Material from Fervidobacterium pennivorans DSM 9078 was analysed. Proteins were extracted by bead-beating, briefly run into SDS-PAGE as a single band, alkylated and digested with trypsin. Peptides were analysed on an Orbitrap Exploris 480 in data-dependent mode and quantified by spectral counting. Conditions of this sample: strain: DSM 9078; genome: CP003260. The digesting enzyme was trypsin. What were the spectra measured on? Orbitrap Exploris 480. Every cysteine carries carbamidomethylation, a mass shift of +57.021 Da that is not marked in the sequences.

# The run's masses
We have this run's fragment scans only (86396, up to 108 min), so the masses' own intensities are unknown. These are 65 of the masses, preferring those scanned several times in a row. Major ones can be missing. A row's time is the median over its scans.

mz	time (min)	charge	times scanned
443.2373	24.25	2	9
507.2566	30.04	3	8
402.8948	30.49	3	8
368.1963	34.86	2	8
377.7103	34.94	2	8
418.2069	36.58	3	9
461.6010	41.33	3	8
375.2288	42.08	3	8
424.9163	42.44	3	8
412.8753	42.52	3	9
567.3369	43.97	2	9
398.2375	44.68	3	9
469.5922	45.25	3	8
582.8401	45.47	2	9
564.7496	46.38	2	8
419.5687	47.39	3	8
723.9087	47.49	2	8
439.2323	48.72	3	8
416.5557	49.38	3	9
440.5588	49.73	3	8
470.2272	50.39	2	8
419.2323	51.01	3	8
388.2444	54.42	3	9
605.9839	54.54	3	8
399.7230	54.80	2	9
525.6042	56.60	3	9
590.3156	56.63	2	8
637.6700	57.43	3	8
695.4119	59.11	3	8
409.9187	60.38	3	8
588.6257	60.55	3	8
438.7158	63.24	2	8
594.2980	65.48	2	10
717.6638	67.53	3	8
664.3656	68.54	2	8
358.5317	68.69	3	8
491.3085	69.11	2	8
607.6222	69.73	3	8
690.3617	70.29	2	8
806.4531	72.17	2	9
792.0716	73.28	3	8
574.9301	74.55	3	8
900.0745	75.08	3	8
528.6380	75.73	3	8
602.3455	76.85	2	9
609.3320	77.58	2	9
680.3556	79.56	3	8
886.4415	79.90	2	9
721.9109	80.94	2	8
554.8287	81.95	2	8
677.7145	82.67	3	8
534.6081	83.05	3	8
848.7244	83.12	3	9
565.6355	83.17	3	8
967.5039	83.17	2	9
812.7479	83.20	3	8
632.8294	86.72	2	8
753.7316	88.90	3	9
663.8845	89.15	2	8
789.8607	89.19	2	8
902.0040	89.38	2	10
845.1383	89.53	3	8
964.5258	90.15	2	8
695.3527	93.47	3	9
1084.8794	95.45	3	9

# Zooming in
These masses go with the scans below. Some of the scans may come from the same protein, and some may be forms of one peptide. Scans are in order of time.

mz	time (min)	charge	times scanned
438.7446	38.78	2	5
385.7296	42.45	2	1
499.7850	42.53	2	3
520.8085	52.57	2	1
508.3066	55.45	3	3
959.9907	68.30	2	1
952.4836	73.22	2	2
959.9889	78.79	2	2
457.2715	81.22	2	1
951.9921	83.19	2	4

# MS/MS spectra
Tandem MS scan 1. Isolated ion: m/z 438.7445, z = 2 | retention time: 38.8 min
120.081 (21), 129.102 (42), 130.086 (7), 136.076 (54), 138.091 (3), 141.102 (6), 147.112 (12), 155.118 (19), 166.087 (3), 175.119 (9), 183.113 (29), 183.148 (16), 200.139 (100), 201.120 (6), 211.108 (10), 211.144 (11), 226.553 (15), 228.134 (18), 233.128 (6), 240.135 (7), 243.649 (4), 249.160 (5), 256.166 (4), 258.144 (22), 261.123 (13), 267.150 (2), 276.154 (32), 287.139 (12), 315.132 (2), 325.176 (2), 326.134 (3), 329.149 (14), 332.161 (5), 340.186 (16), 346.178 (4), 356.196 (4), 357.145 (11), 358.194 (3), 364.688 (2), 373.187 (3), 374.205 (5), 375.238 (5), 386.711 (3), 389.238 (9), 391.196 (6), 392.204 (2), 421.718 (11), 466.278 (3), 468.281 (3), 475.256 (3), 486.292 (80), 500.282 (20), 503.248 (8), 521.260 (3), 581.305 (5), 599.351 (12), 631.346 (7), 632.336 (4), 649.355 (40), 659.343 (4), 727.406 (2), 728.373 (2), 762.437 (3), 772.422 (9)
Leading candidate: NLYPIEK
Probability: 99%
From: Small ribosomal subunit protein uS5 (rpsE, H9UD80)
Explained peaks: 147.11 y1, 276.15 y2, 389.24 y3, 486.29 y4, 243.65 y4^2, 649.36 y5, 325.18 y5^2, 762.44 y6, 228.13 b2, 391.20 b3, 129.10 y1-18, 130.09 y1-17, 258.14 y2-18, 468.28 y4-18, 631.35 y5-18, 211.11 b2-17, 373.19 b3-18, 200.14 a2, 183.15 internal PI-28, 211.14 internal PI, 233.13 internal YP-28, 261.12 internal YP, 340.19 internal PIE, 374.21 internal LYP, 503.25 internal YPIE, 136.08 Y immonium

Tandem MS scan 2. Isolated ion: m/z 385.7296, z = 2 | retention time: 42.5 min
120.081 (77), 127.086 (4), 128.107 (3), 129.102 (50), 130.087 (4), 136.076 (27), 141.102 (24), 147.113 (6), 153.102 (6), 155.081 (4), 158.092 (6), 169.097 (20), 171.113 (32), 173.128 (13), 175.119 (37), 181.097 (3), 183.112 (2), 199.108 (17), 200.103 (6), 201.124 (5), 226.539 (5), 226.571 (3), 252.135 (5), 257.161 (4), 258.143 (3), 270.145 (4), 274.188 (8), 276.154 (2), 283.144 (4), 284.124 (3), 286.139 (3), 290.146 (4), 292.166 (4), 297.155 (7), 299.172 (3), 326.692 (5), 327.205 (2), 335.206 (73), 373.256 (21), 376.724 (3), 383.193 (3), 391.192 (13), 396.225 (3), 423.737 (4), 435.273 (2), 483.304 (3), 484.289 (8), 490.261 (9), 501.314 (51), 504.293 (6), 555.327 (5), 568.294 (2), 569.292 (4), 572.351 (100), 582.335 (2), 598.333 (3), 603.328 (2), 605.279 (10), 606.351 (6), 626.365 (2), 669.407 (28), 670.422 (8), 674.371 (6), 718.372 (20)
Leading candidate: TPAQVVR
Probability: 99%
From: Small ribosomal subunit protein uS5 (rpsE, H9UD80)
Explained peaks: 175.12 y1, 274.19 y2, 373.26 y3, 501.31 y4, 572.35 y5, 669.41 y6, 335.21 y6^2, 199.11 b2, 270.15 b3, 158.09 y1-17, 257.16 y2-17, 483.30 y4-18, 484.29 y4-17, 555.33 y5-17, 326.69 y6-17^2, 181.10 b2-18, 252.14 b3-18, 171.11 a2, 376.72 parent-18^2, 141.10 internal PA-28, 169.10 internal PA, 200.10 internal AQ, 297.16 internal PAQ, 299.17 internal AQV, 327.21 internal QVV, 396.23 internal PAQV

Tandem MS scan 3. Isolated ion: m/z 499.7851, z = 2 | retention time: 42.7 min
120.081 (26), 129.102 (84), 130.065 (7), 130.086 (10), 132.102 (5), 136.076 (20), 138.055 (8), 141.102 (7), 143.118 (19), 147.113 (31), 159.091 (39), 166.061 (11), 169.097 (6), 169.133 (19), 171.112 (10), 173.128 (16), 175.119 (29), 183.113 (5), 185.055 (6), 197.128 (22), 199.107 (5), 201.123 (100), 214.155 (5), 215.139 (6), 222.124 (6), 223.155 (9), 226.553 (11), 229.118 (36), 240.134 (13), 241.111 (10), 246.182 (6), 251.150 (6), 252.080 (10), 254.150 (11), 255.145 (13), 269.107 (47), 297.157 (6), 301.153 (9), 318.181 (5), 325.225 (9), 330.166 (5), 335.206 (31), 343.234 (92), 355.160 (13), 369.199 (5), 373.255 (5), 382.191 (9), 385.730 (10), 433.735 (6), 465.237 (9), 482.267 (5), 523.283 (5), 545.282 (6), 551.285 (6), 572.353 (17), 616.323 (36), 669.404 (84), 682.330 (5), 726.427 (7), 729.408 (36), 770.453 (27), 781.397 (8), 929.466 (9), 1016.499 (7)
Against scan 2, the neutral mass is about 228.11 Da heavier. Recurring here: that scan's y1, y3, y5, y6 and y6^2.
Leading candidate: DITPAQVVR
Probability: 98%
From: Small ribosomal subunit protein uS5 (rpsE, H9UD80)
Explained peaks: 175.12 y1, 373.26 y3, 572.35 y5, 669.40 y6, 335.21 y6^2, 770.45 y7, 385.73 y7^2, 229.12 b2, 330.17 b3, 201.12 a2, 297.16 internal PAQ

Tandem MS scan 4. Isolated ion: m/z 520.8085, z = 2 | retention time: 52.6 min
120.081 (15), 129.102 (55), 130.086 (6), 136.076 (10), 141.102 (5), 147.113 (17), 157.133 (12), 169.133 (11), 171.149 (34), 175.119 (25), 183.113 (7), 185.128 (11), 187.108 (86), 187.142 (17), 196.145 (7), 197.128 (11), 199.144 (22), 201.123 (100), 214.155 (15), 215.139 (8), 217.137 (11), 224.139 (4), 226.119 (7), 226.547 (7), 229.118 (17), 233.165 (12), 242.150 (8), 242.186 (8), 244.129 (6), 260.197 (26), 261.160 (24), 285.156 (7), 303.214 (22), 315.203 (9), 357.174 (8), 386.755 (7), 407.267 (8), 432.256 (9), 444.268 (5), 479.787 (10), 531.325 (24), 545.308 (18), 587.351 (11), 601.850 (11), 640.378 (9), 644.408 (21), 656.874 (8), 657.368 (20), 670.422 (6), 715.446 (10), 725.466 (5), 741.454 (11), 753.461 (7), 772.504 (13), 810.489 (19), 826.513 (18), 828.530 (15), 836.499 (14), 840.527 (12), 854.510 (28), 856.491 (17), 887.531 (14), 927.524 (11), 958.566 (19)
Leading candidate: IAALRDITPA
Probability: 99%
From: Small ribosomal subunit protein uS5 (rpsE, H9UD80)
Explained peaks: 187.11 y2, 856.49 y8, 927.52 y9, 185.13 b2, 640.38 b6, 753.46 b7, 854.51 b8, 836.50 b8-18, 157.13 a2, 725.47 a7, 826.51 a8

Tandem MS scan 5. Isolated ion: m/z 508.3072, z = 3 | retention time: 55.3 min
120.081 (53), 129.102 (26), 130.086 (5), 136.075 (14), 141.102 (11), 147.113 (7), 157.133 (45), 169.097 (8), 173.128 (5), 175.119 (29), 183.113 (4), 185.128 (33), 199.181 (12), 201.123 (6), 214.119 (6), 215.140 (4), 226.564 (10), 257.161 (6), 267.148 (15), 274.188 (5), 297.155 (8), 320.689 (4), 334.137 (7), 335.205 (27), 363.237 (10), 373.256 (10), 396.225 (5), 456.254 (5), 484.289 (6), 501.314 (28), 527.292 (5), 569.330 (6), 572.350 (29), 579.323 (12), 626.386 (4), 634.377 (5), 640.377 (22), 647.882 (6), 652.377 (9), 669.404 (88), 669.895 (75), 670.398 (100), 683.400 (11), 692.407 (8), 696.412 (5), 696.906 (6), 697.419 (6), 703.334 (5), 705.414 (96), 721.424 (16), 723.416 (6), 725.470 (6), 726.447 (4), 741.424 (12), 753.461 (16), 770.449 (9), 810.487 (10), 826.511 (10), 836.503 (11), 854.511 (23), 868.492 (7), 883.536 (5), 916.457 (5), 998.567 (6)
Compared with scan 4, this peptide measures about 482.30 Da heavier. The peaks in common include that scan's b2, b6, b7 and b8. Moved by the same mass: that scan's y2 to 669.40 (y6 here).
Leading candidate: IAALRDITPAQVVR
Probability: 99%
From: Small ribosomal subunit protein uS5 (rpsE, H9UD80)
Explained peaks: 175.12 y1, 274.19 y2, 373.26 y3, 501.31 y4, 572.35 y5, 669.40 y6, 335.21 y6^2, 770.45 y7, 883.54 y8, 998.57 y9, 634.38 y11^2, 669.90 y12^2, 705.41 y13^2, 185.13 b2, 640.38 b6, 320.69 b6^2, 753.46 b7, 854.51 b8, 257.16 y2-17, 484.29 y4-17, 652.38 y6-17, 696.41 y13-18^2, 696.91 y13-17^2, 836.50 b8-18, 157.13 a2, 725.47 a7, 826.51 a8, 141.10 internal PA-28, 169.10 internal PA, 215.14 internal IT, 297.16 internal PAQ, 396.23 internal PAQV, 456.25 internal ALRD, 670.40 y12^2 M+1

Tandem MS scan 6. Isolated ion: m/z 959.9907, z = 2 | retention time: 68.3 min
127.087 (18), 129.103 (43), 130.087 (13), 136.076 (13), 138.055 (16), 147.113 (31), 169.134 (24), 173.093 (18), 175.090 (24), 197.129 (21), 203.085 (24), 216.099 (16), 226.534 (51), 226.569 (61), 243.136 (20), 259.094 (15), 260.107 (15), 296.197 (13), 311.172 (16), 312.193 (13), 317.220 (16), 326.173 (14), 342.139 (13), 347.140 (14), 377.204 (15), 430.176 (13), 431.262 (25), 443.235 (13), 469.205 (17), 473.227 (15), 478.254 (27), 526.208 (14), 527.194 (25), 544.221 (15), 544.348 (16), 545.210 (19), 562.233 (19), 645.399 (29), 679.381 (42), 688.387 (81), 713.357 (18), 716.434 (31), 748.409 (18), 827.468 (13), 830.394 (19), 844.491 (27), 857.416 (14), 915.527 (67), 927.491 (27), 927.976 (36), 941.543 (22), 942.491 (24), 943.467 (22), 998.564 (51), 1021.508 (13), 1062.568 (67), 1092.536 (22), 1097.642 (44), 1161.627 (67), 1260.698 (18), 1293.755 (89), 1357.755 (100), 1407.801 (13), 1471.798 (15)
Leading candidate: AMGSTNPVVM[+15.9949]AQATINGIK
Probability: 99%
From: Small ribosomal subunit protein uS5 (rpsE, H9UD80)
Explained peaks: 147.11 y1, 317.22 y3, 431.26 y4, 544.35 y5, 645.40 y6, 716.43 y7, 844.49 y8, 915.53 y9, 1062.57 y10, 1161.63 y11, 1260.70 y12, 1357.76 y13, 679.38 y13^2, 1471.80 y14, 203.09 b2, 260.11 b3, 347.14 b4, 562.23 b6, 857.42 b9, 129.10 y1-18, 130.09 y1-17, 827.47 y8-17, 998.56 y10-64, 1097.64 y11-64, 1293.76 y13-64, 1407.80 y14-64, 430.18 b5-18, 544.22 b6-18, 545.21 b6-17, 175.09 a2, 169.13 internal PV-28, 173.09 internal AT, 197.13 internal PV, 216.10 internal TN, 296.20 internal PVV, 311.17 internal NPV, 443.24 internal PVVM[+15.9949]

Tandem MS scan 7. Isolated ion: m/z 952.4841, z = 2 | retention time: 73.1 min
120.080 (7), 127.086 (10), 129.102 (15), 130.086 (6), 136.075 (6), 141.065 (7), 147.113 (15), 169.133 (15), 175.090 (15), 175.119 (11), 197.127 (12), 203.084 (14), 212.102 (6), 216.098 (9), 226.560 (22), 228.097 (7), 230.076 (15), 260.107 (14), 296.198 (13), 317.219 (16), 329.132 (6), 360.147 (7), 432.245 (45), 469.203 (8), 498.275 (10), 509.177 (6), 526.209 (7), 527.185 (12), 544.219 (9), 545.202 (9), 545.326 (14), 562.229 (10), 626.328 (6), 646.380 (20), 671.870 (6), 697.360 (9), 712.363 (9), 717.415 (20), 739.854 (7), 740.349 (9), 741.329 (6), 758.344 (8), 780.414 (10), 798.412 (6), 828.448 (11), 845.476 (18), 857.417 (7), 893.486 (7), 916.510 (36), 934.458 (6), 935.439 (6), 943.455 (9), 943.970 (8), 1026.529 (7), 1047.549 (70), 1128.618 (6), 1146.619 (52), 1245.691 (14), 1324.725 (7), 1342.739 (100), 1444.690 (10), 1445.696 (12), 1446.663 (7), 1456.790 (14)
Compared with scan 6, the neutral mass is about 15.01 Da lighter. Recurring here: scan 6's b2, b3, b6, b9, y1 and y3. Moved by the same mass, divided by the ion's charge: scan 6's y10 to 1047.55, y11 to 1146.62, y12 to 1245.69, y13 to 1342.74, y13^2 to 671.87.
Leading candidate: AMGSTNPVVMAQATIN[+0.9840]GIK
Probability: 99%
From: Small ribosomal subunit protein uS5 (rpsE, H9UD80)
Explained peaks: 147.11 y1, 317.22 y3, 432.25 y4, 545.33 y5, 646.38 y6, 717.42 y7, 845.48 y8, 916.51 y9, 1047.55 y10, 1146.62 y11, 1245.69 y12, 1342.74 y13, 671.87 y13^2, 1456.79 y14, 203.08 b2, 260.11 b3, 562.23 b6, 758.34 b8, 857.42 b9, 129.10 y1-18, 130.09 y1-17, 828.45 y8-17, 1128.62 y11-18, 1324.73 y13-18, 329.13 b4-18, 544.22 b6-18, 545.20 b6-17, 741.33 b8-17, 175.09 a2, 943.97 parent-17^2, 169.13 internal PV-28, 197.13 internal PV, 212.10 internal NP, 216.10 internal TN, 296.20 internal PVV, 498.28 internal PVVMA

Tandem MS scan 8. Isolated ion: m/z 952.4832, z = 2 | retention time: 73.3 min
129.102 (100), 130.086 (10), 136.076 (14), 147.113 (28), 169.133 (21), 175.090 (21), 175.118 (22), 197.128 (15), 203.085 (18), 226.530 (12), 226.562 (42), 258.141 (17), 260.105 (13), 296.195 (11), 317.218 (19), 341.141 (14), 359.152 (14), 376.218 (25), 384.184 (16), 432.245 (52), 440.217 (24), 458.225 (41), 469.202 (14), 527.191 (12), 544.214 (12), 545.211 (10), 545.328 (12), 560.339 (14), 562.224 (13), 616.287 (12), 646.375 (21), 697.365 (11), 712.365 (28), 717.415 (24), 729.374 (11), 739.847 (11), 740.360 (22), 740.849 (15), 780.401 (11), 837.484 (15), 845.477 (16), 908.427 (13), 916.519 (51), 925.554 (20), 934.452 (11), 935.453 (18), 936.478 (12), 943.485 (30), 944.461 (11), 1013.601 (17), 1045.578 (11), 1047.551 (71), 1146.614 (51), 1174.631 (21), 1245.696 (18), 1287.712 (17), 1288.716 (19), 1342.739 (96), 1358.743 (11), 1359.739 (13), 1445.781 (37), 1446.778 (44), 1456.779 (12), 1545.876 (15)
Same precursor as scan 7 and at about the same time. Recurring here: scan 7's y7, y8, y9, y10, y11, y12, y13 and y14.
Leading candidate: AMGSTNPVVMAQATIN[+0.9840]GIK
Probability: 99%
From: Small ribosomal subunit protein uS5 (rpsE, H9UD80)
Explained peaks: 147.11 y1, 317.22 y3, 432.25 y4, 545.33 y5, 646.38 y6, 717.42 y7, 845.48 y8, 916.52 y9, 1047.55 y10, 1146.61 y11, 1245.70 y12, 1342.74 y13, 1456.78 y14, 203.09 b2, 260.11 b3, 562.22 b6, 129.10 y1-18, 130.09 y1-17, 544.21 b6-18, 175.09 a2, 943.49 parent-18^2, 169.13 internal PV-28, 197.13 internal PV, 296.20 internal PVV

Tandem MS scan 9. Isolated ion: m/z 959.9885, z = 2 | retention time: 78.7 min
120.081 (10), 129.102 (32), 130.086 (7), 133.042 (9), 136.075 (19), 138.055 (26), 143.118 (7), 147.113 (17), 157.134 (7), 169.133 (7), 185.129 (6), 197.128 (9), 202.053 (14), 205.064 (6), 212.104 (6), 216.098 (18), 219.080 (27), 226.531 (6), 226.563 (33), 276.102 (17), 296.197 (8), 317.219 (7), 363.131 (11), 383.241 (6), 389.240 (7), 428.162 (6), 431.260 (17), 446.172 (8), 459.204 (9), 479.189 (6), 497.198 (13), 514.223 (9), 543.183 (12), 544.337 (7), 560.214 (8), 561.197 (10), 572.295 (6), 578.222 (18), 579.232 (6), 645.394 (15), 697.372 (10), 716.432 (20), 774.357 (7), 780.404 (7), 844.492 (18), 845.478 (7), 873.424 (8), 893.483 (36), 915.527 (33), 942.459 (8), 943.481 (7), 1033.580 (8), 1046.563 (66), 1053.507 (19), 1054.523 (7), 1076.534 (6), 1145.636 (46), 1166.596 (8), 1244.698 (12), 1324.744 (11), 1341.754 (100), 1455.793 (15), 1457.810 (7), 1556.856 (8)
The same precursor as scan 6, but 10 min later. A modification may sit on another residue here, which would move the fragments between the two sites. Shared peaks include that scan's y1, y3, y4, y5, y6, y7, y8 and y9.
Leading candidate: AM[+15.9949]GSTNPVVMAQATINGIK
Probability: 99%
From: Small ribosomal subunit protein uS5 (rpsE, H9UD80)
Explained peaks: 147.11 y1, 317.22 y3, 431.26 y4, 544.34 y5, 645.39 y6, 716.43 y7, 844.49 y8, 915.53 y9, 1046.56 y10, 1145.64 y11, 1244.70 y12, 1341.75 y13, 1455.79 y14, 1556.86 y15, 219.08 b2, 276.10 b3, 363.13 b4, 578.22 b6, 774.36 b8, 873.42 b9, 129.10 y1-18, 130.09 y1-17, 1324.74 y13-17, 212.10 b3-64, 446.17 b5-18, 514.22 b6-64, 560.21 b6-18, 561.20 b6-17, 169.13 internal PV-28, 197.13 internal PV, 205.06 internal M[+15.9949]G, 216.10 internal TN, 296.20 internal PVV

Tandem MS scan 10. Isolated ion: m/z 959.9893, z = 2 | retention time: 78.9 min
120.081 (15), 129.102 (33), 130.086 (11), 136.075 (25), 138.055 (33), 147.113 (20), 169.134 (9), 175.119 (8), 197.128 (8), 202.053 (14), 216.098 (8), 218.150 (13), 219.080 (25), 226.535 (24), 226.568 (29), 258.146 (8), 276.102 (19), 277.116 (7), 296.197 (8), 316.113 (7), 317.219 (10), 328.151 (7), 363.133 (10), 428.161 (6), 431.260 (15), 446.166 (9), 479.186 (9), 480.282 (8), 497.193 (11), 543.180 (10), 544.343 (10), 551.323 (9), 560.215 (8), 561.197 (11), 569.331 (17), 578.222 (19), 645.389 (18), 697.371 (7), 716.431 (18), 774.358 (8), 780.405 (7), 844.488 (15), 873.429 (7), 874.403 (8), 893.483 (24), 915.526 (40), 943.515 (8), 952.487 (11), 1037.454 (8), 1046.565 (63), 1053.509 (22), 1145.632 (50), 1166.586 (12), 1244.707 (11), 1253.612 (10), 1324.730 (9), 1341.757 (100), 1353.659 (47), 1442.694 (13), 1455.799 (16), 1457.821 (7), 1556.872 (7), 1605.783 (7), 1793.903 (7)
The same precursor as scan 9 and at about the same time. The peaks in common include scan 9's y7, y8, y9, y10, y11, y12, y13 and y14.
Leading candidate: AM[+15.9949]GSTNPVVMAQATINGIK
Probability: 99%
From: Small ribosomal subunit protein uS5 (rpsE, H9UD80)
Explained peaks: 147.11 y1, 317.22 y3, 431.26 y4, 544.34 y5, 645.39 y6, 716.43 y7, 844.49 y8, 915.53 y9, 1046.57 y10, 1145.63 y11, 1244.71 y12, 1341.76 y13, 1455.80 y14, 219.08 b2, 276.10 b3, 363.13 b4, 578.22 b6, 129.10 y1-18, 130.09 y1-17, 1324.73 y13-17, 446.17 b5-18, 560.22 b6-18, 561.20 b6-17, 169.13 internal PV-28, 197.13 internal PV, 216.10 internal TN, 296.20 internal PVV

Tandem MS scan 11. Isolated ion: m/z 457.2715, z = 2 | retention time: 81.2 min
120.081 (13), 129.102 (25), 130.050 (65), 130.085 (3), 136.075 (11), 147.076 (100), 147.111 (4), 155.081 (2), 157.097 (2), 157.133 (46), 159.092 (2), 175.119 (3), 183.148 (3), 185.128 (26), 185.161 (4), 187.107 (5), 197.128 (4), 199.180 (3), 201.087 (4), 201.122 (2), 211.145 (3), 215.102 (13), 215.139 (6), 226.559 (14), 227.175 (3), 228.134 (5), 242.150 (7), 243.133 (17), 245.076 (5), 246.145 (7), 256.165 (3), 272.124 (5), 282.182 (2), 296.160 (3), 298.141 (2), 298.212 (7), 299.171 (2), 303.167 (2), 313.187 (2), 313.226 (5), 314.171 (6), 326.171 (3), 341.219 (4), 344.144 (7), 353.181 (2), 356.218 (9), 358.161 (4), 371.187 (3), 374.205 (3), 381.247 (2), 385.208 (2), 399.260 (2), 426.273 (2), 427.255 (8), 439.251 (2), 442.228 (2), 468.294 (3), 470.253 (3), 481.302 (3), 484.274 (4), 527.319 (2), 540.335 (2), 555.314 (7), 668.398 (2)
Leading candidate: AILELAGVQ
Probability: 99%
From: Small ribosomal subunit protein uS5 (rpsE, H9UD80)
Explained peaks: 147.08 y1, 246.15 y2, 303.17 y3, 374.21 y4, 185.13 b2, 298.21 b3, 427.26 b4, 540.34 b5, 668.40 b7, 130.05 y1-17, 228.13 y2-18, 157.13 a2, 399.26 a4, 129.10 internal GV-28, 157.10 internal GV, 199.18 internal IL-28, 215.14 internal LE-28, 227.18 internal IL, 242.15 internal LAG, 243.13 internal LE, 296.16 internal ELA-18, 314.17 internal ELA, 341.22 internal LAGV, 356.22 internal ILE

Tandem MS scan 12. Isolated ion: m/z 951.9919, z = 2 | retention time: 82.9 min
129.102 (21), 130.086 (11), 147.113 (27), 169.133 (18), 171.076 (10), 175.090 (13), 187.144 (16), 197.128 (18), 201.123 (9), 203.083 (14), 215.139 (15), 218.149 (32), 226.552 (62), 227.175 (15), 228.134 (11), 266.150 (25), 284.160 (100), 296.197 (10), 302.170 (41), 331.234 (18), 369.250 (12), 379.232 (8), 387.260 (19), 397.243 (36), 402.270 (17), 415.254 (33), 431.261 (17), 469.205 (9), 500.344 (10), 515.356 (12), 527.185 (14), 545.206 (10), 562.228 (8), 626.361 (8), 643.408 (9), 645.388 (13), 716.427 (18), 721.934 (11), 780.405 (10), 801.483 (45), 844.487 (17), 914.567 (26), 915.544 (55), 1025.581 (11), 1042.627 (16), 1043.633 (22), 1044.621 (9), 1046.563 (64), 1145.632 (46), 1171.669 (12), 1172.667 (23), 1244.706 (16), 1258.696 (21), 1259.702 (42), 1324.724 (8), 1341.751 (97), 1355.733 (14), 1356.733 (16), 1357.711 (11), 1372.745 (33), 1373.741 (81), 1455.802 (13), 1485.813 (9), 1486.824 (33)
Against scan 8, this peptide measures about 0.98 Da lighter. The peaks in common include scan 8's b2, b6 and y1. Shifted by that mass: that scan's y4 to 431.26, y6 to 645.39, y7 to 716.43, y8 to 844.49, y10 to 1046.56.
Leading candidate: AMGSTNPVVMAQATINGIK
Probability: 99%
From: Small ribosomal subunit protein uS5 (rpsE, H9UD80)
Explained peaks: 147.11 y1, 431.26 y4, 645.39 y6, 716.43 y7, 844.49 y8, 1046.56 y10, 1145.63 y11, 1244.71 y12, 1341.75 y13, 1455.80 y14, 203.08 b2, 562.23 b6, 129.10 y1-18, 130.09 y1-17, 1324.72 y13-17, 545.21 b6-17, 175.09 a2, 296.20 internal PVV

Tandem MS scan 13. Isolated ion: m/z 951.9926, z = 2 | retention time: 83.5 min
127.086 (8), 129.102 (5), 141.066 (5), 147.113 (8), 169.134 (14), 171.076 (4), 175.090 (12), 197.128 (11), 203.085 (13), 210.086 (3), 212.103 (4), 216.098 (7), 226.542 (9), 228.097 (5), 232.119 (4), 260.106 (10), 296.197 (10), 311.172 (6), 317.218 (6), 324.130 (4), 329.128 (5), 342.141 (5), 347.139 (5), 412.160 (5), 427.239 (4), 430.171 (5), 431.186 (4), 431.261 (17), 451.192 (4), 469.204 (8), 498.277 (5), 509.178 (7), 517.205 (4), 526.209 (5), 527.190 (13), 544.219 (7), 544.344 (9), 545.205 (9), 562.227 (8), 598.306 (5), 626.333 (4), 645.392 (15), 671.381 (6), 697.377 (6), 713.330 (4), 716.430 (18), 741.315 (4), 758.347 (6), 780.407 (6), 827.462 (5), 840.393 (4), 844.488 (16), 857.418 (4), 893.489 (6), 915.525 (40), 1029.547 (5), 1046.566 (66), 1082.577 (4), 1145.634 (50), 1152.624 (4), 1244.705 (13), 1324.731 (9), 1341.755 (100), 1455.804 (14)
The same precursor as scan 12. Shared peaks include that scan's y6, y7, y8, y10, y11, y12, y13 and y14.
Leading candidate: AMGSTNPVVMAQATINGIK
Probability: 99%
From: Small ribosomal subunit protein uS5 (rpsE, H9UD80)
Explained peaks: 147.11 y1, 317.22 y3, 431.26 y4, 544.34 y5, 645.39 y6, 716.43 y7, 844.49 y8, 915.53 y9, 1046.57 y10, 1145.63 y11, 1244.71 y12, 1341.76 y13, 671.38 y13^2, 1455.80 y14, 203.09 b2, 260.11 b3, 347.14 b4, 562.23 b6, 758.35 b8, 857.42 b9, 129.10 y1-18, 827.46 y8-17, 1029.55 y10-17, 1324.73 y13-17, 329.13 b4-18, 430.17 b5-18, 544.22 b6-18, 545.21 b6-17, 840.39 b9-17, 175.09 a2, 169.13 internal PV-28, 197.13 internal PV, 212.10 internal NP, 216.10 internal TN, 296.20 internal PVV, 311.17 internal NPV, 427.24 internal PVVM, 498.28 internal PVVMA, 626.33 internal PVVMAQ

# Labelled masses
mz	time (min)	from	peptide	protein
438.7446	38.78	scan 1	NLYPIEK	rpsE
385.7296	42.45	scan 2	TPAQVVR	rpsE
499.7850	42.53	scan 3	DITPAQVVR	rpsE
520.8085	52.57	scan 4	IAALRDITPA	rpsE
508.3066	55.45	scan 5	IAALRDITPAQVVR	rpsE
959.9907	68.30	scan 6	AMGSTNPVVM[+15.9949]AQATINGIK	rpsE
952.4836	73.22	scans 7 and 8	AMGSTNPVVMAQATIN[+0.9840]GIK	rpsE
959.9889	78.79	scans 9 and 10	AM[+15.9949]GSTNPVVMAQATINGIK	rpsE
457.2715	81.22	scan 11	AILELAGVQ	rpsE
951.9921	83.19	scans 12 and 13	AMGSTNPVVMAQATINGIK	rpsE

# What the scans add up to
- Scans 1, 2, 3, 4, 5, 6, 7, 8, 9, 10, 11, 12 and 13: 7 peptides of Small ribosomal subunit protein uS5 (rpsE, H9UD80). These scans cover residues 117-125 and 131-170 of its 176 residues.